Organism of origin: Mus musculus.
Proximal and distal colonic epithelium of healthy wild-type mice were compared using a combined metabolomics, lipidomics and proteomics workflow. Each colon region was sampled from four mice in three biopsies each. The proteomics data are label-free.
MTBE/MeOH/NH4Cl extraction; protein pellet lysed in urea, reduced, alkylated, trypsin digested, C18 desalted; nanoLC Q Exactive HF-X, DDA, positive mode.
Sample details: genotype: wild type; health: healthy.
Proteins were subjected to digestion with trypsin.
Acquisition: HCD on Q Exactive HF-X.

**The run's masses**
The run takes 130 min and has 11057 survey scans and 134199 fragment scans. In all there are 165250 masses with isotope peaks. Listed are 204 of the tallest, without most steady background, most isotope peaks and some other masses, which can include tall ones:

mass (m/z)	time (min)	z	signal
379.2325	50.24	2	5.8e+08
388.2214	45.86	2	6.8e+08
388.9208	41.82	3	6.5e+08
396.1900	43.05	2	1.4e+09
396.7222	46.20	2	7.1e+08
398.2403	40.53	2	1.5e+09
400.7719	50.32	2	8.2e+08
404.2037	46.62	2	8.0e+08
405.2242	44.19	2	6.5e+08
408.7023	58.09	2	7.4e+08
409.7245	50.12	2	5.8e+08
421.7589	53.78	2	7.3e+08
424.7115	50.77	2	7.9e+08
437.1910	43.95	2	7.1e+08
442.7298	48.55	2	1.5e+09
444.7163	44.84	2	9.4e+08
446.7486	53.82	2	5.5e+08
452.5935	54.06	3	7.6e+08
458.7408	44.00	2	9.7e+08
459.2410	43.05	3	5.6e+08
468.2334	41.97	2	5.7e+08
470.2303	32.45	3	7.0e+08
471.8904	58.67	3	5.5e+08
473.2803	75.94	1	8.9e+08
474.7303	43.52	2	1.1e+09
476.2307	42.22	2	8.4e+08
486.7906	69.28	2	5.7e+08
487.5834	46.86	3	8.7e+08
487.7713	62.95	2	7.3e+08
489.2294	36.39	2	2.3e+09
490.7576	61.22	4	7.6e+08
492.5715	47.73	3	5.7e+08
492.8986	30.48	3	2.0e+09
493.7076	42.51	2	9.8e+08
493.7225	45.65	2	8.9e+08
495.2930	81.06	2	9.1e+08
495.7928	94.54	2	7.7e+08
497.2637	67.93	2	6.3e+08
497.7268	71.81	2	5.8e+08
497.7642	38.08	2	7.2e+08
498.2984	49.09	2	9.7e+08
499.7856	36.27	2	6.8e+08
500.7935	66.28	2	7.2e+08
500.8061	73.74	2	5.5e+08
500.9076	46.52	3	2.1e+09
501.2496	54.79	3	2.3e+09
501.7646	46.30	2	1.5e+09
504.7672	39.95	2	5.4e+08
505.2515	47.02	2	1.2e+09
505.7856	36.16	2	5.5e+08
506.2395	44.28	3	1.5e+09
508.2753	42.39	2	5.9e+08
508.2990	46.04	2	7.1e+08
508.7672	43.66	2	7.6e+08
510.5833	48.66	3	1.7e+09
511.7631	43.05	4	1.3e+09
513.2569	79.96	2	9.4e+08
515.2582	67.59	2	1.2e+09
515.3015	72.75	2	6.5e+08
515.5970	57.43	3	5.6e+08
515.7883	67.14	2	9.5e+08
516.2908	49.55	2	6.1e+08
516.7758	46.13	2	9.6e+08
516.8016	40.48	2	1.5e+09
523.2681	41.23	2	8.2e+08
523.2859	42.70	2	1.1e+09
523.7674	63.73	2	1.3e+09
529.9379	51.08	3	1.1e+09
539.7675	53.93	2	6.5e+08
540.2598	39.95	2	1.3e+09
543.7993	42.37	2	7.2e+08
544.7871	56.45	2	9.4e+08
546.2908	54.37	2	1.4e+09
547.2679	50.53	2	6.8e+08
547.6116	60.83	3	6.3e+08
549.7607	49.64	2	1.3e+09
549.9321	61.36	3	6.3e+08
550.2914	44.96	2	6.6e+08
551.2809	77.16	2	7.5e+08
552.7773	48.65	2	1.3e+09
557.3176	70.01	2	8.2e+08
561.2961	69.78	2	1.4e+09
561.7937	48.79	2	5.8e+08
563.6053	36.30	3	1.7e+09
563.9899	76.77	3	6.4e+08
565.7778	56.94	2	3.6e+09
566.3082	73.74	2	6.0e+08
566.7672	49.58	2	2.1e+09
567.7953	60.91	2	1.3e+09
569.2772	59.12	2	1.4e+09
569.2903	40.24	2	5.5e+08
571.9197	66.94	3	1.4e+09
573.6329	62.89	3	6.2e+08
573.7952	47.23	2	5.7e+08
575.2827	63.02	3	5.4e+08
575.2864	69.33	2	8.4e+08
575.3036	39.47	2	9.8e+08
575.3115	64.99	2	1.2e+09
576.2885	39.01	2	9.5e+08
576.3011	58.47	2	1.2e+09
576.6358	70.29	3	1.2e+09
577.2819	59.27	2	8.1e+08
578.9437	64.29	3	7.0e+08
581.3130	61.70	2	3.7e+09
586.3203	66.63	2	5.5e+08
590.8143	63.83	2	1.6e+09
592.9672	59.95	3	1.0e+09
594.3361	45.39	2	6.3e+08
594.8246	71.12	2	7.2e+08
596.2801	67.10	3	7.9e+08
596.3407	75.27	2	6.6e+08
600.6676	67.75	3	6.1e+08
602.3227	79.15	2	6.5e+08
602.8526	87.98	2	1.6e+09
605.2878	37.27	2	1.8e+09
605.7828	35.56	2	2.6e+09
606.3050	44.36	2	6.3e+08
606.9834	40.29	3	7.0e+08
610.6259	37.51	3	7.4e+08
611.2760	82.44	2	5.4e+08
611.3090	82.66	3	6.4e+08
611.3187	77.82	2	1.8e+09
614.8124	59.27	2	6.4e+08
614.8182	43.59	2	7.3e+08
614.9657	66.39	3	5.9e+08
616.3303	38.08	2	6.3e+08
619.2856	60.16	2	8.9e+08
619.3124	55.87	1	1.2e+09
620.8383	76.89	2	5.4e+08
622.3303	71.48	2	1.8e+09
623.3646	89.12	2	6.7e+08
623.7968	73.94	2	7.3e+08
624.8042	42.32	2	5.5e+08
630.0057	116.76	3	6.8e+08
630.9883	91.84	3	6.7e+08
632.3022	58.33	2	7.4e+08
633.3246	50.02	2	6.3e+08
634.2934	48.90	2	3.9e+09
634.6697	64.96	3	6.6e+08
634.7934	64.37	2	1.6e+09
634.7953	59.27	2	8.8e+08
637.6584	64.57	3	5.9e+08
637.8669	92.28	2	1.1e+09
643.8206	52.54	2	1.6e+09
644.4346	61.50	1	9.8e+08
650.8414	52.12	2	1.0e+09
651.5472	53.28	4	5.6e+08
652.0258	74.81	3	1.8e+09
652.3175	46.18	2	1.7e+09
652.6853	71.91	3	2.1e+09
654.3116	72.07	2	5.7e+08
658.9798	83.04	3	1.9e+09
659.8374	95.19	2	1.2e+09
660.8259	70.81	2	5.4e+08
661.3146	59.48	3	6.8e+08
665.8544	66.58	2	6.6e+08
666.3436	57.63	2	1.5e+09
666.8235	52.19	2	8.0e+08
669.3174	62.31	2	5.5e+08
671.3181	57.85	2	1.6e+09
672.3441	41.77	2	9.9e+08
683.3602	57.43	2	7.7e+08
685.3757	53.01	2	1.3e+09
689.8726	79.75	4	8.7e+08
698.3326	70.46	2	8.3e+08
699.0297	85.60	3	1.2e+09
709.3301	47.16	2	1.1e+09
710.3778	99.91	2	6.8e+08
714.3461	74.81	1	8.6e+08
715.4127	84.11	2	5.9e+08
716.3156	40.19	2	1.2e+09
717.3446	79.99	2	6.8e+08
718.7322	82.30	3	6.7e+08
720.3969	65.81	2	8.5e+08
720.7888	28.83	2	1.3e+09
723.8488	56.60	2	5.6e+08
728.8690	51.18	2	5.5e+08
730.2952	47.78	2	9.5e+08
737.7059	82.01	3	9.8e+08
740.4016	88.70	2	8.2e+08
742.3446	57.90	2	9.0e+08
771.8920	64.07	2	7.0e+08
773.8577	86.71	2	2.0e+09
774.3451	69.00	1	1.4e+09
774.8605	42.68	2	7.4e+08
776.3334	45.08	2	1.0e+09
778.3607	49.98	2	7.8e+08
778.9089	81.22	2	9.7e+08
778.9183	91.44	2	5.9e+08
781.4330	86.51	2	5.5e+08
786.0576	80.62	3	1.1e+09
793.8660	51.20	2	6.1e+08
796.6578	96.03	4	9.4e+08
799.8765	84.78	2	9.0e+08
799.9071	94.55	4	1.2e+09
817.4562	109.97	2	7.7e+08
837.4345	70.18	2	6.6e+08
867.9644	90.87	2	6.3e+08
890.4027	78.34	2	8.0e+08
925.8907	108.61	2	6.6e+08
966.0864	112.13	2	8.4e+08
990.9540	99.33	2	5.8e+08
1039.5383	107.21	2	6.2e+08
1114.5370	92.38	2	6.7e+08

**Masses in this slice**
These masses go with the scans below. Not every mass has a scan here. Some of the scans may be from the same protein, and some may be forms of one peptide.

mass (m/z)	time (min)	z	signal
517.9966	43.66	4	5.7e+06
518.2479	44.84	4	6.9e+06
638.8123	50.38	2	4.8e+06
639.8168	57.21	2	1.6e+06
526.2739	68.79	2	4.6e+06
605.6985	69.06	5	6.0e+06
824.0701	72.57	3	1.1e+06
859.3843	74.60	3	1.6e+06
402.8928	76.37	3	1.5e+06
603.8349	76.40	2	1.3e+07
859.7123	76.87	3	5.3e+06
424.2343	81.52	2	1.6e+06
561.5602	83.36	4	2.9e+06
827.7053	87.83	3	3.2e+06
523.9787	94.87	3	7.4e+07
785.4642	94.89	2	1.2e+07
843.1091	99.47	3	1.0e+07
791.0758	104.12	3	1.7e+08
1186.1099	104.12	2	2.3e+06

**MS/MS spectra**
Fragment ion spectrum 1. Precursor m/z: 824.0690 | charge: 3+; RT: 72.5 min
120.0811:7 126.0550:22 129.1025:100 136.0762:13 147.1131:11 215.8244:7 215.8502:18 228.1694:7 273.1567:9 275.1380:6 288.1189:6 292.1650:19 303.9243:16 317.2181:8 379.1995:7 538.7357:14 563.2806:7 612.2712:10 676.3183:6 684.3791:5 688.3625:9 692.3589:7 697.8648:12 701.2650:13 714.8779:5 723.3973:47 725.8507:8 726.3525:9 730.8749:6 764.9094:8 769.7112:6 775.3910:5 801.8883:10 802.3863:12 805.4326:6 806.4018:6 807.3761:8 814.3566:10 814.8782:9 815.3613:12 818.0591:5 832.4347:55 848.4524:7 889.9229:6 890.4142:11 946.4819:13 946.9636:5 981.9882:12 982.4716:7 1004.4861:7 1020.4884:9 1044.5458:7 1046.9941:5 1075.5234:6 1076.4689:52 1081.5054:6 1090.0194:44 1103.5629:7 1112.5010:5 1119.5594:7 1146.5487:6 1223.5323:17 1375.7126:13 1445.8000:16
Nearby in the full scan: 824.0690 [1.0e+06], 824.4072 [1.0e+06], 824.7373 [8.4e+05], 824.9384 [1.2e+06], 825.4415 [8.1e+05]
Assignments: 129.1025 (y1-H2O), 1076.4689 (y10), 1090.0194 (y21^2), 292.1650 (b2), 1223.5323 (y11), 538.7357 (y10^2), 136.0762 (Y immonium), 981.9882 (y19^2), 697.8648 (b13^2), 147.1131 (y1), 612.2712 (y11^2), 1020.4884 (b10), 726.3525 (y13^2 iso1), 725.8507 (y13^2), 692.3589 (b6), 1119.5594 (b11), 848.4524 (b8), 120.0811 (F immonium), 379.1995 (b3), 1081.5054 (y21-NH3^2), 889.9229 (y17^2), 275.1380 (b2-NH3), 676.3183 (y12^2), 288.1189 (internal SEA), 769.7112 (y22^3), 818.0591 (precursor-H2O^3)
Proposed peptide: YKSEALGVGDVKFPSEMNAQGDK
Estimated probability: 0.99
Not ruled out: none
Source protein: Testin (Tes, Q921W7)

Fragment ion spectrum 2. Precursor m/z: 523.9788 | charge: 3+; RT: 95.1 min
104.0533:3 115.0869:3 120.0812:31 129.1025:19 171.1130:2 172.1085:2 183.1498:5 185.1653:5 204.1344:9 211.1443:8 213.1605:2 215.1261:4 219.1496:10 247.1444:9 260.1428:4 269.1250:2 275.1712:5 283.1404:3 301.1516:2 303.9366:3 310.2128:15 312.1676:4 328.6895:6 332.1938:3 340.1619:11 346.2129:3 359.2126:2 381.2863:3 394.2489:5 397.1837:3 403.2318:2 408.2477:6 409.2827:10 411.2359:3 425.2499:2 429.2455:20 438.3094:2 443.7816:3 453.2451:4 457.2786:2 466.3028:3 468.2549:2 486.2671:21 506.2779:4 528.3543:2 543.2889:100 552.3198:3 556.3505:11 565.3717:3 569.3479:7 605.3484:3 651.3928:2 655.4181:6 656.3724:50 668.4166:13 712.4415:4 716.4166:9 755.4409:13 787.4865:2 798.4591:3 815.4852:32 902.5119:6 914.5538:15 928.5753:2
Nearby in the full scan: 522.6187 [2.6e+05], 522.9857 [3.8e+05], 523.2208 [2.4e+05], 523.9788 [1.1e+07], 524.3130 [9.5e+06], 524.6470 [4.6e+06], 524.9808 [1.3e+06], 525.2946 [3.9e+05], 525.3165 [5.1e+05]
Assignments: 543.2889 (y7), 656.3724 (y8), 815.4852 (b7), 120.0812 (F immonium), 486.2671 (y6), 429.2455 (y5), 129.1025 (y1-H2O), 914.5538 (b8), 310.2128 (internal PLV), 668.4166 (b6), 755.4409 (y9), 556.3505 (internal PLVVF), 219.1496 (internal VF-CO), 409.2827 (internal PLVV), 247.1444 (internal VF), 204.1344 (y2), 211.1443 (internal PL), 569.3479 (b5), 655.4181 (internal PLVVFV), 328.6895 (y8^2), 902.5119 (y10), 408.2477 (b7^2), 185.1653 (internal LV-CO), 183.1498 (internal PL-CO), 275.1712 (y3), 260.1428 (b2), 215.1261 (y5^2), 552.3198 (b5-NH3), 346.2129 (internal VVF), 104.0533 (M immonium), 798.4591 (b7-NH3), 283.1404 (internal GPGA), 332.1938 (y4), 171.1130 (internal LG), 651.3928 (b6-NH3), 269.1250 (internal GGPG), 438.3094 (internal KPLV), 213.1605 (internal LV), 787.4865 (a7)
Proposed peptide: MKPLVVFVLGGPGAGK
Estimated probability: 0.99
Not ruled out: none
Source protein: UMP-CMP kinase (Cmpk1, Q9DBP5)

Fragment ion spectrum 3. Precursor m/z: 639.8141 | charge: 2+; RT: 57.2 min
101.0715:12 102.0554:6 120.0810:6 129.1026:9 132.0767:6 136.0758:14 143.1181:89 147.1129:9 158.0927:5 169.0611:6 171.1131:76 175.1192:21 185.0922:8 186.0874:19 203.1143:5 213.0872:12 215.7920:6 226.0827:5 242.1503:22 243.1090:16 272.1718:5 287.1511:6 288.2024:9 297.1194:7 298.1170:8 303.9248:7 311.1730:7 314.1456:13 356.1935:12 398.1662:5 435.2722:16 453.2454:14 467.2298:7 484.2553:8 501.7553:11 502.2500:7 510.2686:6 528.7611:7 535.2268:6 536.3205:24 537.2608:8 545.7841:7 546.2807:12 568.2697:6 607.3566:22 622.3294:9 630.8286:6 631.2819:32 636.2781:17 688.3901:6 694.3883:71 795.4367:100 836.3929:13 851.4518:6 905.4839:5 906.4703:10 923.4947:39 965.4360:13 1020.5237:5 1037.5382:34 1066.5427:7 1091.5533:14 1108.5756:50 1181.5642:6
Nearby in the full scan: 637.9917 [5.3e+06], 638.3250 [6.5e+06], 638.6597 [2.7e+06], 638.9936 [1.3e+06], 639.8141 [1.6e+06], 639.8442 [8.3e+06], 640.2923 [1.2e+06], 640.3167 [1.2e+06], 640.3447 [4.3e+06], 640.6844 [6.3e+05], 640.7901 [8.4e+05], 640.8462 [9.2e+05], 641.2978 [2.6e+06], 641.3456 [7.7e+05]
Assignments: 136.0758 (Y immonium), 101.0715 (Q immonium), 213.0872 (b2), 129.1026 (y1-H2O), 147.1129 (y1), 185.0922 (a2), 1066.5427 (y9), 851.4518 (y7), 102.0554 (E immonium), 688.3901 (y6), 1181.5642 (y10)
Proposed peptide: PDSQYGELIEK
Estimated probability: 0.65
Not ruled out: none of these (prob. 0.35)
Source protein: UMP-CMP kinase (Cmpk1, Q9DBP5), if the peptide is right

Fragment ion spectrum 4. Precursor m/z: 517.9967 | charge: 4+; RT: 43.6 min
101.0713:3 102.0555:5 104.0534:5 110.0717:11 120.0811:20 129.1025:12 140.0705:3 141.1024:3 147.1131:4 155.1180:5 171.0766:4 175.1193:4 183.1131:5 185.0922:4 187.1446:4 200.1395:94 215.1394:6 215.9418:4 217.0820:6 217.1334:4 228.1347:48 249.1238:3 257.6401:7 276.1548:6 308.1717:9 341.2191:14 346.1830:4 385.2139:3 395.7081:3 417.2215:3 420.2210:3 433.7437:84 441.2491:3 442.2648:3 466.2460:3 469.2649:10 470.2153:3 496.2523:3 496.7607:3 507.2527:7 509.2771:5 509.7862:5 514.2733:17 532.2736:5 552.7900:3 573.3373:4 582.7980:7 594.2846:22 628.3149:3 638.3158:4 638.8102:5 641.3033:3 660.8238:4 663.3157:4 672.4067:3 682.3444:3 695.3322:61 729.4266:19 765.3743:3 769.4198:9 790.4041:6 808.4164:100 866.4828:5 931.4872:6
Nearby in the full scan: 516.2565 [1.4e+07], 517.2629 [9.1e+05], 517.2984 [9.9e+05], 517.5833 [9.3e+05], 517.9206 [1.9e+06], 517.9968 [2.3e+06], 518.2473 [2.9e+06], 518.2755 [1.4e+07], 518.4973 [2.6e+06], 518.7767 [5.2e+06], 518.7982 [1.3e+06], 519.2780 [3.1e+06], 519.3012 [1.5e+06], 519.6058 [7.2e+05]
Assignments: 120.0811 (F immonium), 514.2733 (y5), 110.0717 (H immonium), 257.6401 (y5^2), 582.7980 (y11^2), 104.0534 (M immonium), 102.0555 (E immonium), 175.1193 (y1), 638.3158 (y12-NH3^2), 346.1830 (y3), 217.1334 (a2), 101.0713 (Q immonium), 628.3149 (y6), 249.1238 (y5-NH3^2), 765.3743 (y7), 682.3444 (y13^2), 417.2215 (y4), 641.3033 (y18^3)
Proposed peptide: FPSEMNAQGDKVHNPAGNR
Estimated probability: 0.99
Not ruled out: none
Source protein: Testin (Tes, Q921W7)
Apparently also in the isolation window: NILTSSTGSR, charge 2, m/z 518.28; its peaks: 228.1347 (b2), 341.2191 (b3), 420.2210 (y4), 442.2648 (b4), 507.2527 (y5), 594.2846 (y6), 695.3322 (y7), 808.4164 (y8)

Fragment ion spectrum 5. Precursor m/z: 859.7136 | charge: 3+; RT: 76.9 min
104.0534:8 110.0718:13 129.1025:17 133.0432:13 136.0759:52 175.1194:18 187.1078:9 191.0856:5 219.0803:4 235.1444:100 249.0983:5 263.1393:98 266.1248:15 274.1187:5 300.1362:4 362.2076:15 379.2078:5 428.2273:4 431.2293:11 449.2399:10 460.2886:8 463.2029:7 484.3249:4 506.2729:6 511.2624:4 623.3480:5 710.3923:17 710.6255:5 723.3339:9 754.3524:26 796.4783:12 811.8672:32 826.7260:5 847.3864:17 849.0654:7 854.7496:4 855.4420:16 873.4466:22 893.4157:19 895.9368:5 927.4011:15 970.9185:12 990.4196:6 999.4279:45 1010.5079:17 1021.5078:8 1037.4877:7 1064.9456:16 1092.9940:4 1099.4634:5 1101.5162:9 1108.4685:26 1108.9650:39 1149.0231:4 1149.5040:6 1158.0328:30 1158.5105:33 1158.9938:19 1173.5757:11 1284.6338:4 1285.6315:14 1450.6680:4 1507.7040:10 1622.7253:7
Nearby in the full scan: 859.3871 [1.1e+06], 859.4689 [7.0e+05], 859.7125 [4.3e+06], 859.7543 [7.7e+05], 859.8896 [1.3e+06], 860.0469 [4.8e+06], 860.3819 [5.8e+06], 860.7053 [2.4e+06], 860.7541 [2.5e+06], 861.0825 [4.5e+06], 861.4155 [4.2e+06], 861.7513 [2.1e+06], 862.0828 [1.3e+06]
Assignments: 235.1444 (a2), 263.1393 (b2), 136.0759 (Y immonium), 999.4279 (y18^2), 1108.9650 (y20^2 iso1), 811.8672 (y14^2), 1108.4685 (y20^2), 754.3524 (y13^2), 873.4466 (y7), 175.1194 (y1), 1010.5079 (y8), 847.3864 (y15^2), 855.4420 (y7-H2O), 1064.9456 (y19^2), 927.4011 (y16^2), 362.2076 (b3), 133.0432 (C(cam) immonium), 110.0718 (H immonium), 970.9185 (y17^2), 1173.5757 (y9), 431.2293 (b4-H2O), 449.2399 (b4), 1507.7040 (y13), 187.1078 (internal VS), 104.0534 (M immonium), 460.2886 (y4), 1622.7253 (y14), 990.4196 (y18-H2O^2), 1099.4634 (y20-H2O^2), 623.3480 (y5), 191.0856 (internal SM-CO), 428.2273 (y7-H2O^2), 1450.6680 (y12), 219.0803 (internal SM)
Proposed peptide: YVVSMGSC(cam)AN(deam)GGGYYHYSYSVVR
Estimated probability: 0.99
Not ruled out: none
Source protein: NADH dehydrogenase [ubiquinone] iron-sulfur protein 7, mitochondrial (Ndufs7, Q9DC70)

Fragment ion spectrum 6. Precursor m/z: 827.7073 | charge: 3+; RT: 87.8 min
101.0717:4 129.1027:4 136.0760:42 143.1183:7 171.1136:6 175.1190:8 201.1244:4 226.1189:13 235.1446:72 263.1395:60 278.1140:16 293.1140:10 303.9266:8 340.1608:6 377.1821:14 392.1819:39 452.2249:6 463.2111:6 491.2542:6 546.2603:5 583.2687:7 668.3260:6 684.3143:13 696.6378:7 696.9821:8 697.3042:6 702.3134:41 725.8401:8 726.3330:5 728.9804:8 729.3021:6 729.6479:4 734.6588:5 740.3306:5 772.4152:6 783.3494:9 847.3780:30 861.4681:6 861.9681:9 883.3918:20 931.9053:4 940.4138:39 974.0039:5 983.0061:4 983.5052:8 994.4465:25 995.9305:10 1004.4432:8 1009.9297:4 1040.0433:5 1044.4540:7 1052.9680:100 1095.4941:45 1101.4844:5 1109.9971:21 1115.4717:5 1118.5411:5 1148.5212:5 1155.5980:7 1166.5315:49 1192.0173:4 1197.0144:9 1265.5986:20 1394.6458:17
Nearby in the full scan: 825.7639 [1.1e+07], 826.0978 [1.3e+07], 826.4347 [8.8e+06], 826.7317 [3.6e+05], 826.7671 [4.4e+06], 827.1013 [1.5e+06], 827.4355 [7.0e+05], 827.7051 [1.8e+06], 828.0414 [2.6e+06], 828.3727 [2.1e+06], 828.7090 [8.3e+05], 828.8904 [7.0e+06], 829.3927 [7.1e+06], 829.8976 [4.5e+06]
Assignments: 1052.9680 (y17^2), 235.1446 (a2), 263.1395 (b2), 136.0760 (Y immonium), 702.3134 (y17^3), 940.4138 (y15^2), 1109.9971 (y18^2), 883.3918 (y14^2), 278.1140 (internal YN), 377.1821 (b3), 226.1189 (internal PQ), 995.9305 (y16-NH3^2), 783.3494 (y12^2), 725.8401 (y11^2), 175.1190 (y1), 1004.4432 (y16^2), 1044.4540 (y17-NH3^2), 340.1608 (internal NPQ), 668.3260 (y10^2), 740.3306 (y18^3), 546.2603 (y8^2), 1101.4844 (y18-NH3^2), 931.9053 (y15-NH3^2), 101.0717 (Q immonium)
Proposed peptide: VYNPQNAEDDMIEMEEERLR
Estimated probability: 0.99
Not ruled out: none
Source protein: Nucleobindin-2 (Nucb2, P81117)

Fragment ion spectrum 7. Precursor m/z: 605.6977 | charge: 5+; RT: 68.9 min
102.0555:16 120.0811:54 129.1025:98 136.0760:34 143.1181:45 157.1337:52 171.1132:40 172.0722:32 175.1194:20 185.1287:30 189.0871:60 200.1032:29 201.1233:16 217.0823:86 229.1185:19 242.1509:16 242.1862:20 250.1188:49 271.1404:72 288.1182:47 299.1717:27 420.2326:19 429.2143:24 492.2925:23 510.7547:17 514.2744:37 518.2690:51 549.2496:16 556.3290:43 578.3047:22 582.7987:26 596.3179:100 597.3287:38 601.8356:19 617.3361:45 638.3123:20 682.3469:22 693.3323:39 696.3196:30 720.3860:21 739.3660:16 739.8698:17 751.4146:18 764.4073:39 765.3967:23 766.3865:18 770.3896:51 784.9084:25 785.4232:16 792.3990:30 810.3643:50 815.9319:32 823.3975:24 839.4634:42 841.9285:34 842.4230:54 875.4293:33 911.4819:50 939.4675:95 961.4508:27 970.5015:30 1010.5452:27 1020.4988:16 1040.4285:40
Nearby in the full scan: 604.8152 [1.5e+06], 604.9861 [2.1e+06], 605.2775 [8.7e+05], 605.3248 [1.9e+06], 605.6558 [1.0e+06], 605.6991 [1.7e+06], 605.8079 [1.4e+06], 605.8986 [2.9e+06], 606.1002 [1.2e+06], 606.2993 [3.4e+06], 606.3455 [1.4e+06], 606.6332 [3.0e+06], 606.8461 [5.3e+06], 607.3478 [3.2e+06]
Compared with scan 4, this peptide measures about 955.49 Da heavier. Shared peaks include scan 4's y1, y5, y11^2 and y13^2.
Assignments: 217.0823 (b2), 189.0871 (a2), 120.0811 (F immonium), 288.1182 (b3), 514.2744 (y5), 875.4293 (y25^3), 961.4508 (y18^2), 582.7987 (y11^2), 823.3975 (y23^3), 682.3469 (y13^2), 175.1194 (y1), 638.3123 (y12-NH3^2), 739.8698 (y14^2 iso1), 739.3660 (y14^2), 102.0555 (E immonium), 242.1509 (internal ALG)
Proposed peptide: SEALGVGDVKFPSEMNAQGDKVHNPAGNR
Estimated probability: 0.90
Not ruled out: none
Source protein: Testin (Tes, Q921W7)
Apparently also in the isolation window: NYYKVEPLNFEGSEK, charge 3, m/z 606.30; its peaks: 549.2496 (y5), 696.3196 (y6), 810.3643 (y7), 1020.4988 (y9)

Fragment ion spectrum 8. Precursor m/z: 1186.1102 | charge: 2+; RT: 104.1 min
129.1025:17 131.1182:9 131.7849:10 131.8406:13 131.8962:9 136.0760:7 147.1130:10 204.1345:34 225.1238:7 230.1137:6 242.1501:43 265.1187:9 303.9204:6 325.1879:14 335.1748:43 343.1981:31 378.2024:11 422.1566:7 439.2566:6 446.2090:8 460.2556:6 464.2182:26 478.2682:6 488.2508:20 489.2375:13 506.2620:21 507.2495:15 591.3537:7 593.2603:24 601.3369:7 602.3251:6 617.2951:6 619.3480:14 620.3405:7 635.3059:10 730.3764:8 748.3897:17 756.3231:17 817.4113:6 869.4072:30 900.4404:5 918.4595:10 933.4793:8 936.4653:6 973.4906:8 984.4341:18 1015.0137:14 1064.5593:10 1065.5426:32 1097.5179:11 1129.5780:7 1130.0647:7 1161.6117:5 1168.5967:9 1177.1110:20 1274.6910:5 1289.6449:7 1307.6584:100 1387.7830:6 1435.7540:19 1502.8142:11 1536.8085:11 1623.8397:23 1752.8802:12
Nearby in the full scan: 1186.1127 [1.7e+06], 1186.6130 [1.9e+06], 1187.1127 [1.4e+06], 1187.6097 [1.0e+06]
Assignments: 1307.6584 (y11), 242.1501 (b2), 335.1748 (y3), 204.1345 (y2), 1065.5426 (y18^2), 343.1981 (b3), 869.4072 (y7), 464.2182 (y4), 593.2603 (y5), 1623.8397 (y14), 506.2620 (b4), 1177.1110 (precursor-H2O^2), 488.2508 (b4-H2O), 1435.7540 (y12), 984.4341 (y8), 748.3897 (b6), 129.1025 (y1-H2O), 756.3231 (y6), 507.2495 (internal TYLE), 325.1879 (b3-H2O), 619.3480 (b5), 1015.0137 (y17^2), 489.2375 (b4-NH3), 1752.8802 (y15), 1502.8142 (b13), 1097.5179 (y9), 378.2024 (internal TYL), 1536.8085 (y13), 918.4595 (b8-H2O), 1064.5593 (b9), 147.1130 (y1), 265.1187 (internal TY), 446.2090 (y4-H2O), 730.3764 (b6-H2O), 933.4793 (y16^2), 1129.5780 (y19^2), 225.1238 (b2-NH3), 422.1566 (internal YEE), 601.3369 (b5-H2O), 591.3537 (a5), 136.0760 (Y immonium), 1289.6449 (y11-H2O), 936.4653 (b8), 478.2682 (a4), 602.3251 (b5-NH3), 817.4113 (b7-H2O), 439.2566 (internal PIID), 1387.7830 (b12), 230.1137 (internal QT), 1161.6117 (b10), 1274.6910 (b11)
Proposed peptide: IQTYLESTKPIIDLYEEMGK
Estimated probability: 0.99
Not ruled out: none
Source protein: UMP-CMP kinase (Cmpk1, Q9DBP5)

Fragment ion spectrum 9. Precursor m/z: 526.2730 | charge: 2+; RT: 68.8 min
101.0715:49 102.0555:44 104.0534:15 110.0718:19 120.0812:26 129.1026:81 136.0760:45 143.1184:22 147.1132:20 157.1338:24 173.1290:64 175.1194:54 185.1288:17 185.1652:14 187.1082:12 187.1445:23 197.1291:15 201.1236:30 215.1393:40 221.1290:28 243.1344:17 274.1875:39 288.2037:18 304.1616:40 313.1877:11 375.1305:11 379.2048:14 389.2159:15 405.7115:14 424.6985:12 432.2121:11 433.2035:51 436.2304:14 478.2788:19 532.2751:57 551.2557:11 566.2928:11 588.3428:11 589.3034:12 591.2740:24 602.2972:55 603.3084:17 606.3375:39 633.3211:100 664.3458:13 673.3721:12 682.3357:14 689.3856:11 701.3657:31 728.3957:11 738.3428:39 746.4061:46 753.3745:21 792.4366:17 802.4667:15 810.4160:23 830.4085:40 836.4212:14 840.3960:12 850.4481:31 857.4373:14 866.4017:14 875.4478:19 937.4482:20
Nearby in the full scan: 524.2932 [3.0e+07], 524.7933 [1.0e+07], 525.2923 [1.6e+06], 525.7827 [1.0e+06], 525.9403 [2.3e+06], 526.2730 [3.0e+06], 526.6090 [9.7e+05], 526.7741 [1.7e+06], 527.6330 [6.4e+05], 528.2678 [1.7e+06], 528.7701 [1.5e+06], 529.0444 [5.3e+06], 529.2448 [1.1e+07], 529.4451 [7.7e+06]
Assignments: 175.1194 (y1), 101.0715 (Q immonium), 120.0812 (F immonium), 143.1184 (a2), 753.3745 (y6), 288.2037 (y2), 682.3357 (y5), 432.2121 (y7-H2O^2)
Proposed peptide: GLQAFC(cam)SLR
Estimated probability: 0.90
Not ruled out: none
Source protein: Ras GTPase-activating protein 1 (Rasa1, E9PYG6)

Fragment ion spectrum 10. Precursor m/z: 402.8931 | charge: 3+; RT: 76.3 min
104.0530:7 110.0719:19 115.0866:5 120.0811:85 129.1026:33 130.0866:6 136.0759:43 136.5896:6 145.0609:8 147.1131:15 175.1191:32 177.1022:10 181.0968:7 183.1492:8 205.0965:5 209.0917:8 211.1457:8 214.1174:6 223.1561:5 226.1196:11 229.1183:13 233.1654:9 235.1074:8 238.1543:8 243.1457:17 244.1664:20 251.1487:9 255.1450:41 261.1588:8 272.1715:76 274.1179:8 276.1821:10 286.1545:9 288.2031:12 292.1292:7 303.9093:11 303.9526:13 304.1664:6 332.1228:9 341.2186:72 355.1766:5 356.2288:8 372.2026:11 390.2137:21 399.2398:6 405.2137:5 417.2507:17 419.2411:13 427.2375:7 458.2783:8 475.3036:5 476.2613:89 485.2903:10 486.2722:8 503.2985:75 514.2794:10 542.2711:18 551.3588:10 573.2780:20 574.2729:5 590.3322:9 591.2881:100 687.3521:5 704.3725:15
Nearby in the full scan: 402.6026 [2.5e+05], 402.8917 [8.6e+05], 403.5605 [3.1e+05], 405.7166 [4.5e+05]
Assignments: 591.2881 (y5), 476.2613 (y4), 120.0811 (F immonium), 272.1715 (y2), 503.2985 (b4), 255.1450 (y2-NH3), 175.1191 (y1), 390.2137 (b3), 573.2780 (y5-H2O), 243.1457 (b2), 704.3725 (y6), 419.2411 (y3), 229.1183 (internal ID), 226.1196 (b2-NH3), 372.2026 (b3-H2O), 177.1022 (internal GF-CO), 485.2903 (b4-H2O), 233.1654 (internal FL-CO), 261.1588 (internal FL), 486.2722 (b4-NH3), 136.5896 (y2^2), 687.3521 (y6-NH3), 475.3036 (a4), 205.0965 (internal GF)
Proposed peptide: NKFLIDGFPR
Estimated probability: 0.99
Not ruled out: none
Source protein: UMP-CMP kinase (Cmpk1, Q9DBP5)

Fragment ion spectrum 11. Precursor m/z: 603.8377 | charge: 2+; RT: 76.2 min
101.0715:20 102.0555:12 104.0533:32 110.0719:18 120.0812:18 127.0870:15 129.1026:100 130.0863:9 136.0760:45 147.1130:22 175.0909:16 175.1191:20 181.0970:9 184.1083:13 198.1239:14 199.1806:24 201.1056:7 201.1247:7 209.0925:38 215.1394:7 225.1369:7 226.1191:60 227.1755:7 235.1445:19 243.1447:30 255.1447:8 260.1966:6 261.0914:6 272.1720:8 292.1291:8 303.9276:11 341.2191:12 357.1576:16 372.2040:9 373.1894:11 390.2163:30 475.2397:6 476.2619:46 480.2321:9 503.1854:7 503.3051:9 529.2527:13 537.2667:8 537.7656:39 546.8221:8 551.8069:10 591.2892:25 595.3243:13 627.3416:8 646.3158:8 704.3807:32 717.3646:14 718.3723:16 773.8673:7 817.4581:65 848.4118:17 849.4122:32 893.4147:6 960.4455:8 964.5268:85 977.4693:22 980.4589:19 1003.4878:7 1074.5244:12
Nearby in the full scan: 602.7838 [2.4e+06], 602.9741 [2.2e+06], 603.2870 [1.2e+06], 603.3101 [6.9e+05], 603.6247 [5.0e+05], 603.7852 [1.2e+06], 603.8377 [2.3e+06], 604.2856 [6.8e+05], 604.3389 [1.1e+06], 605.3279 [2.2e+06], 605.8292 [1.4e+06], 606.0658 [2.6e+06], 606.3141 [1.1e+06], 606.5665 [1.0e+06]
Same neutral mass as scan 10, in a different charge state and at about the same time. The peaks in common include scan 10's b2, b3, y1, y2, y4, y5 and y6.
Assignments: 964.5268 (y8), 817.4581 (y7), 226.1191 (b2-NH3), 476.2619 (y4), 704.3807 (y6), 390.2163 (b3), 243.1447 (b2), 591.2892 (y5), 175.1191 (y1), 120.0812 (F immonium), 595.3243 (precursor-NH3^2), 373.1894 (b3-NH3), 372.2040 (b3-H2O), 272.1720 (y2), 255.1447 (y2-NH3), 225.1369 (b2-H2O)
Proposed peptide: NKFLIDGFPR
Estimated probability: 0.99
Not ruled out: none
Source protein: UMP-CMP kinase (Cmpk1, Q9DBP5)

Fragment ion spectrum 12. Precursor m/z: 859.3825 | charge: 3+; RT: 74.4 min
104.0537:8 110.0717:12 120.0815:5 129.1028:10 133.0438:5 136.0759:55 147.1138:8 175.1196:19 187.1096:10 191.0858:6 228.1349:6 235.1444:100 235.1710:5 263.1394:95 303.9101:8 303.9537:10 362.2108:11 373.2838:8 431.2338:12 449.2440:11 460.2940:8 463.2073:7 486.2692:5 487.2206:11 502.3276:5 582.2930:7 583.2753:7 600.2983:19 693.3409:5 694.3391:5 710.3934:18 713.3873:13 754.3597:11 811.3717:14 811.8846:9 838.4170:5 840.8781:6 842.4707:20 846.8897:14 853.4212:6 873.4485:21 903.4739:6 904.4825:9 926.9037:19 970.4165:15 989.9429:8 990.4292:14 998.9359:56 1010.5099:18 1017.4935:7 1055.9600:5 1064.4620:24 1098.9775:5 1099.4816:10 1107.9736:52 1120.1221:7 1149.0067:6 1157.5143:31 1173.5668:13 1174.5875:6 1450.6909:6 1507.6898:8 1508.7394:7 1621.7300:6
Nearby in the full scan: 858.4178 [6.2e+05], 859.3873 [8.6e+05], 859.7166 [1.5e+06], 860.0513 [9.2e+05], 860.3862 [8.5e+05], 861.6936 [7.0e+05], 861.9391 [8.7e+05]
Compared with scan 5, the neutral mass is about 0.99 Da lighter. The peaks in common include that scan's y1, y4, y7, y8, y9, y12, y13 and y13^2. Shifted by that mass, divided by the ion's charge: that scan's y14 to 1621.7300, y14^2 to 811.3717, y15^2 to 846.8897, y16^2 to 926.9037, y17^2 to 970.4165.
Assignments: 235.1444 (a2), 263.1394 (b2), 998.9359 (y18^2), 136.0759 (Y immonium), 1107.9736 (y20^2), 1157.5143 (y21^2), 1064.4620 (y19^2), 873.4485 (y7), 175.1196 (y1), 926.9037 (y16^2), 1010.5099 (y8), 710.3934 (y6), 970.4165 (y17^2), 811.3717 (y14^2), 990.4292 (y18-NH3^2), 846.8897 (y15^2), 1173.5668 (y9), 110.0717 (H immonium), 431.2338 (b4-H2O), 362.2108 (b3), 754.3597 (y13^2), 449.2440 (b4), 187.1096 (internal VS), 1099.4816 (y20-H2O^2 iso1), 104.0537 (M immonium), 460.2940 (y4), 989.9429 (y18-H2O^2), 1507.6898 (y13), 1621.7300 (y14), 1450.6909 (y12), 1149.0067 (y21-NH3^2), 1055.9600 (y19-NH3^2), 1098.9775 (y20-H2O^2), 133.0438 (C(cam) immonium)
Proposed peptide: YVVSMGSC(cam)ANGGGYYHYSYSVVR
Estimated probability: 0.99
Not ruled out: none
Source protein: NADH dehydrogenase [ubiquinone] iron-sulfur protein 7, mitochondrial (Ndufs7, Q9DC70)

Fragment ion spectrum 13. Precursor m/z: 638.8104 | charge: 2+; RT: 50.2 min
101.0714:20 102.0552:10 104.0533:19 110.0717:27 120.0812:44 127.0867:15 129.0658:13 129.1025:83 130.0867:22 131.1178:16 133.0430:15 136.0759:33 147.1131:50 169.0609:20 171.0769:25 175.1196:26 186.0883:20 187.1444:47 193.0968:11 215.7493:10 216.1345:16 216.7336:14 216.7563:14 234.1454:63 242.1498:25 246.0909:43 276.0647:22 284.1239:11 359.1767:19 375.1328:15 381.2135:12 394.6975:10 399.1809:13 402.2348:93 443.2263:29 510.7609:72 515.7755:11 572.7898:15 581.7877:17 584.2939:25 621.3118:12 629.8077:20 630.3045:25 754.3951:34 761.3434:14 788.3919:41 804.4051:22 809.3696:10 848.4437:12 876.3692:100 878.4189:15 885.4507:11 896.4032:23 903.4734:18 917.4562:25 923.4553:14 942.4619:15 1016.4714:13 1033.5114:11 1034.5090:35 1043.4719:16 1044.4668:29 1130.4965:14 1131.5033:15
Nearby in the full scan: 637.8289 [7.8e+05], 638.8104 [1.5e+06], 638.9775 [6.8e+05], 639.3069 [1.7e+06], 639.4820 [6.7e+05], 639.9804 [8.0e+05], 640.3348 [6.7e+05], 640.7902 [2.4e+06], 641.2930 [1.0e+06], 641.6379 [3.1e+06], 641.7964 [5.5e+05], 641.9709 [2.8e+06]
Assignments: 129.1025 (y1-H2O), 234.1454 (y2), 147.1131 (y1), 120.0812 (F immonium), 630.3045 (precursor-H2O^2 iso1), 896.4032 (b9), 130.0867 (y1-NH3), 629.8077 (precursor-H2O^2), 1043.4719 (b10), 216.1345 (y2-H2O), 1131.5033 (b11 iso1), 1130.4965 (b11), 399.1809 (b3), 381.2135 (y3), 809.3696 (b8)
Proposed peptide: C(pyrocam)VRPAGNASFSK
Estimated probability: 0.40
Not ruled out: none of these (prob. 0.60)
Source protein: Histone deacetylase complex subunit SAP30L (Sap30l, Q5SQF8), if the peptide is right

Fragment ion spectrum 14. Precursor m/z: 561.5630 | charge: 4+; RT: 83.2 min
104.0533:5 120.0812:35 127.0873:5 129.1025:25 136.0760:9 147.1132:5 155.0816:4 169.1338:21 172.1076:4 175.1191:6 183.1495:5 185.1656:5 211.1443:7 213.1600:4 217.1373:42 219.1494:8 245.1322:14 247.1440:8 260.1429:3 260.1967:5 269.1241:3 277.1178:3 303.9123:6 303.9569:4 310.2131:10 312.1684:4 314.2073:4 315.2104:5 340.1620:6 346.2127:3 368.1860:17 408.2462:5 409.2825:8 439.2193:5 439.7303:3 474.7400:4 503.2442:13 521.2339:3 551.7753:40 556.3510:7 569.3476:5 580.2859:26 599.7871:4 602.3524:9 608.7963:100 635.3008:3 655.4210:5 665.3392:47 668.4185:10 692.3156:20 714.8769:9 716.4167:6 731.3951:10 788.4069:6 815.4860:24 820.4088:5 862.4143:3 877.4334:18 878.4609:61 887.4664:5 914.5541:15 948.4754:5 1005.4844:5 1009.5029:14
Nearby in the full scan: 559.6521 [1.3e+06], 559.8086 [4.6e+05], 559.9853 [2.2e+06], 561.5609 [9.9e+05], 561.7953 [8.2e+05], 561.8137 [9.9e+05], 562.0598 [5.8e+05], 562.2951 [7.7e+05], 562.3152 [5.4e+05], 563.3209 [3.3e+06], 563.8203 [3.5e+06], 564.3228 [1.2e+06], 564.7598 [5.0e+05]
Relative to scan 2, this peptide measures about 673.31 Da heavier. Shared peaks include scan 2's b2, b5, b6, b7, b7^2 and b8. Moved by the same mass, divided by the ion's charge: that scan's y2 to 877.4334 (y8 here), y3 to 948.4754 (y9 here), y4 to 1005.4844 (y10 here), y5^2 to 551.7753 (y11^2 here), y8^2 to 665.3392 (y14^2 here).
Assignments: 608.7963 (y13^2), 665.3392 (y14^2), 551.7753 (y11^2), 120.0812 (F immonium), 580.2859 (y12^2), 815.4860 (b7), 692.3156 (y6), 877.4334 (y8), 368.1860 (y11^3), 914.5541 (b8), 503.2442 (y10^2), 310.2131 (internal PLV), 668.4185 (b6), 714.8769 (y15^2), 219.1494 (internal VF-CO), 247.1440 (internal VF), 409.2825 (internal PLVV), 556.3510 (internal PLVVF), 211.1443 (internal PL), 788.4069 (y16^2), 175.1191 (y1), 185.1656 (internal LV-CO), 104.0533 (M immonium), 1005.4844 (y10), 569.3476 (b5), 183.1495 (internal PL-CO), 408.2462 (b7^2), 948.4754 (y9), 655.4210 (internal PLVVFV), 439.2193 (y8^2), 127.0873 (internal GP-CO), 820.4088 (y7), 599.7871 (y13-H2O^2), 155.0816 (internal GP), 474.7400 (y9^2), 213.1600 (internal LV), 260.1429 (b2), 346.2127 (internal VVF), 269.1241 (internal GGPG)
Proposed peptide: MKPLVVFVLGGPGAGKGTQC(cam)AR
Estimated probability: 0.90
Not ruled out: none
Source protein: UMP-CMP kinase (Cmpk1, Q9DBP5)
Apparently also in the isolation window: IMFEVQDLK, charge 2, m/z 561.80; its peaks: 147.1132 (y1), 245.1322 (b2), 260.1967 (y2), 602.3524 (y5), 731.3951 (y6), 878.4609 (y7), 1009.5029 (y8)

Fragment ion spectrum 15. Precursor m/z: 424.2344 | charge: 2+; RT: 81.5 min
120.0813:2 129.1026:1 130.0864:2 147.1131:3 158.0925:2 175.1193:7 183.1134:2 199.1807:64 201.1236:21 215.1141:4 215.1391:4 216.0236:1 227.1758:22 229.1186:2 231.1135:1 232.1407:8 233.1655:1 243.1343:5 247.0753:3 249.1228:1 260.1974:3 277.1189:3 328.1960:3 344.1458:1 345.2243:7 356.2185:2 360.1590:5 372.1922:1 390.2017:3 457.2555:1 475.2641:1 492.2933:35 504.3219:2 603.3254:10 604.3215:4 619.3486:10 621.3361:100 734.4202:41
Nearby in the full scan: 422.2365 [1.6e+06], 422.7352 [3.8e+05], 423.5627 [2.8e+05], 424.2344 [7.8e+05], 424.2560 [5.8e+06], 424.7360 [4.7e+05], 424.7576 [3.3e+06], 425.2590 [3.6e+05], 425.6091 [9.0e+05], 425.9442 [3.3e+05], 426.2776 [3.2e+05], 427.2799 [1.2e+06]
Assignments: 201.1236 (a2), 619.3486 (y5), 147.1131 (y1), 260.1974 (y2), 229.1186 (b2), 504.3219 (y4), 130.0864 (y1-NH3), 129.1026 (y1-H2O), 344.1458 (b3)
Proposed peptide: DLDMLIK
Estimated probability: 0.90
Not ruled out: none
Source protein: Nucleobindin-2 (Nucb2, P81117)

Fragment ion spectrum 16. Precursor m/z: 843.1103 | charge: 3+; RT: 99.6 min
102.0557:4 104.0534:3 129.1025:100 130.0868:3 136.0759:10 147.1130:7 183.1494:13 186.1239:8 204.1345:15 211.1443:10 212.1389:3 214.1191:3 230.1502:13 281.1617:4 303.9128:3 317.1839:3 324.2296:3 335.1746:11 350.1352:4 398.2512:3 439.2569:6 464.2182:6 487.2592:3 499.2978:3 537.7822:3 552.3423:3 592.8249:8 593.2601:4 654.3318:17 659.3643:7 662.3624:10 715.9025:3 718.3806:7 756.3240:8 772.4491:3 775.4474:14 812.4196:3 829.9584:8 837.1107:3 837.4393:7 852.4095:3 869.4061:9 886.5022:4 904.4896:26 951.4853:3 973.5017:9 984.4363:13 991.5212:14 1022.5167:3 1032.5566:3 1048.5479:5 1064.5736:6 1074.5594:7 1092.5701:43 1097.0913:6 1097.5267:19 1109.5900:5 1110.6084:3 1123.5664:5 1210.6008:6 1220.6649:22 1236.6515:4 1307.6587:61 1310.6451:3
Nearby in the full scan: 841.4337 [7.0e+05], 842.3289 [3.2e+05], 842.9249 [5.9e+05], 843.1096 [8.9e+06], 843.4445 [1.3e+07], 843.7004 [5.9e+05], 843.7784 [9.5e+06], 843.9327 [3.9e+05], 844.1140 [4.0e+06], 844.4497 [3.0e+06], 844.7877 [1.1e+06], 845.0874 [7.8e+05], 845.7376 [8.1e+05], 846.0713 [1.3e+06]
Against scan 8, this peptide measures about 156.10 Da heavier. Shared peaks include scan 8's y3, y4, y5, y6, y7, y8, y9 and y11. Shifted by that mass: scan 8's b2 to 398.2512 (b3 here), b3 to 499.2978 (b4 here), b4 to 662.3624 (b5 here), b5 to 775.4474 (b6 here), b6 to 904.4896 (b7 here).
Assignments: 129.1025 (y1-H2O), 1307.6587 (y11), 1092.5701 (b9), 904.4896 (b7), 1220.6649 (b10), 1097.5267 (y9), 654.3318 (y11^2), 204.1345 (y2), 991.5212 (b8), 775.4474 (b6), 230.1502 (internal TK), 984.4363 (y8), 183.1494 (internal PI-CO), 335.1746 (y3), 211.1443 (internal PI), 136.0759 (Y immonium), 662.3624 (b5), 869.4061 (y7), 829.9584 (b14^2), 186.1239 (y2-H2O), 756.3240 (y6), 659.3643 (b11^2), 1074.5594 (b9-H2O), 837.4393 (precursor-NH3^3), 718.3806 (y12^2), 147.1130 (y1), 464.2182 (y4), 1064.5736 (a9), 439.2569 (internal PIID), 1210.6008 (y10), 886.5022 (b15^2), 102.0557 (E immonium), 593.2601 (y5), 837.1107 (precursor-H2O^3), 1032.5566 (b17^2), 715.9025 (b12^2), 324.2296 (internal PII), 398.2512 (b3), 212.1389 (internal TK-H2O), 317.1839 (internal STK), 130.0868 (y1-NH3), 499.2978 (b4), 812.4196 (y14^2), 772.4491 (b13^2), 104.0534 (M immonium), 487.2592 (b8-H2O^2), 552.3423 (internal PIIDL), 537.7822 (b9-H2O^2)
Proposed peptide: RIQTYLESTKPIIDLYEEMGK
Estimated probability: 0.99
Not ruled out: none
Source protein: UMP-CMP kinase (Cmpk1, Q9DBP5)

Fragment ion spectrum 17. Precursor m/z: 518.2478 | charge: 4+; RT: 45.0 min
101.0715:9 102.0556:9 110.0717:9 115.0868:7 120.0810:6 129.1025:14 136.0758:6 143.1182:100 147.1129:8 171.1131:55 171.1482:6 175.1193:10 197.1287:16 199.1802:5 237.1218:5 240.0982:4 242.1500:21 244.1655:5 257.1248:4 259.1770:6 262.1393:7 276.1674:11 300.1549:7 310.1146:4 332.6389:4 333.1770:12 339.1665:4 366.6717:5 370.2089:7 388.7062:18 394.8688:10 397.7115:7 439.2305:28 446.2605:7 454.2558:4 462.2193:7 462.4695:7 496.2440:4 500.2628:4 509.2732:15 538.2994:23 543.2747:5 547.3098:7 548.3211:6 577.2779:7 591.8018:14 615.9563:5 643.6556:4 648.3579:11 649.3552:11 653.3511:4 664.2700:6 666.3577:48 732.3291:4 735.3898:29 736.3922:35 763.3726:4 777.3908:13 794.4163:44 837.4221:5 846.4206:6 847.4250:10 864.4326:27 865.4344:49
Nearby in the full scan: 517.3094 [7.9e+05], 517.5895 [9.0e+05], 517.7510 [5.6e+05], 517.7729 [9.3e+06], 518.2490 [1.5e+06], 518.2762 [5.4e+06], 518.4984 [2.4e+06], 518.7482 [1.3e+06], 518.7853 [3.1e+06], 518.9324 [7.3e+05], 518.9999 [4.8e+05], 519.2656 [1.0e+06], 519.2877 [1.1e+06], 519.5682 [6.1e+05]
Assignments: 197.1287 (a2), 129.1025 (y1-H2O), 591.8018 (y10^2), 394.8688 (y10^3), 110.0717 (H immonium), 102.0556 (E immonium), 101.0715 (Q immonium), 147.1129 (y1), 462.2193 (y16^4), 462.4695 (y16^4 iso1), 615.9563 (y16^3), 543.2747 (y9^2), 244.1655 (y2), 257.1248 (b5-NH3^2)
Proposed peptide: (pyro)-QLPAHDQDPSKC(cam)HELSPK
Estimated probability: 0.90
Not ruled out: none
Source protein: Testin (Tes, Q921W7)

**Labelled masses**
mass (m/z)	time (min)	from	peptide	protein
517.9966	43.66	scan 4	FPSEMNAQGDKVHNPAGNR	Tes
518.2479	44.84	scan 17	(pyro)-QLPAHDQDPSKC(cam)HELSPK	Tes
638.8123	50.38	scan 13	C(pyrocam)VRPAGNASFSK (only a guess)	Sap30l, if the peptide is right
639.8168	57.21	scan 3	PDSQYGELIEK (uncertain)	Cmpk1, if the peptide is right
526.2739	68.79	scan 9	GLQAFC(cam)SLR	Rasa1
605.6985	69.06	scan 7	SEALGVGDVKFPSEMNAQGDKVHNPAGNR	Tes
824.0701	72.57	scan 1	YKSEALGVGDVKFPSEMNAQGDK	Tes
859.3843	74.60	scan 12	YVVSMGSC(cam)ANGGGYYHYSYSVVR	Ndufs7
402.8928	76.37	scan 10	NKFLIDGFPR	Cmpk1
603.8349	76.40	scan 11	NKFLIDGFPR	Cmpk1
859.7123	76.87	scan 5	YVVSMGSC(cam)AN(deam)GGGYYHYSYSVVR	Ndufs7
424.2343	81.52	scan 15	DLDMLIK	Nucb2
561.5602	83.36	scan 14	MKPLVVFVLGGPGAGKGTQC(cam)AR	Cmpk1
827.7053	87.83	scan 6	VYNPQNAEDDMIEMEEERLR	Nucb2
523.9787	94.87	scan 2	MKPLVVFVLGGPGAGK	Cmpk1
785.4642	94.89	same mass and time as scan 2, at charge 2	MKPLVVFVLGGPGAGK	Cmpk1
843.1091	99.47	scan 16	RIQTYLESTKPIIDLYEEMGK	Cmpk1
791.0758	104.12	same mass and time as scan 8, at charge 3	IQTYLESTKPIIDLYEEMGK	Cmpk1
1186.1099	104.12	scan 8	IQTYLESTKPIIDLYEEMGK	Cmpk1

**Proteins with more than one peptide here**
- Scans 1, 4, 7 and 17: 4 peptides of Testin (Tes, Q921W7). These scans cover residues 153-170 and 182-212 of its 419 residues.
- Scans 2, 8, 10, 11, 14 and 16: 5 peptides of UMP-CMP kinase (Cmpk1, Q9DBP5). These scans cover residues 1-22, 87-96 and 151-171 of its 196 residues. Scan 3 may belong here too.
- Scans 6 and 15: 2 peptides of Nucleobindin-2 (Nucb2, P81117). These scans cover residues 154-160 and 277-296 of its 420 residues.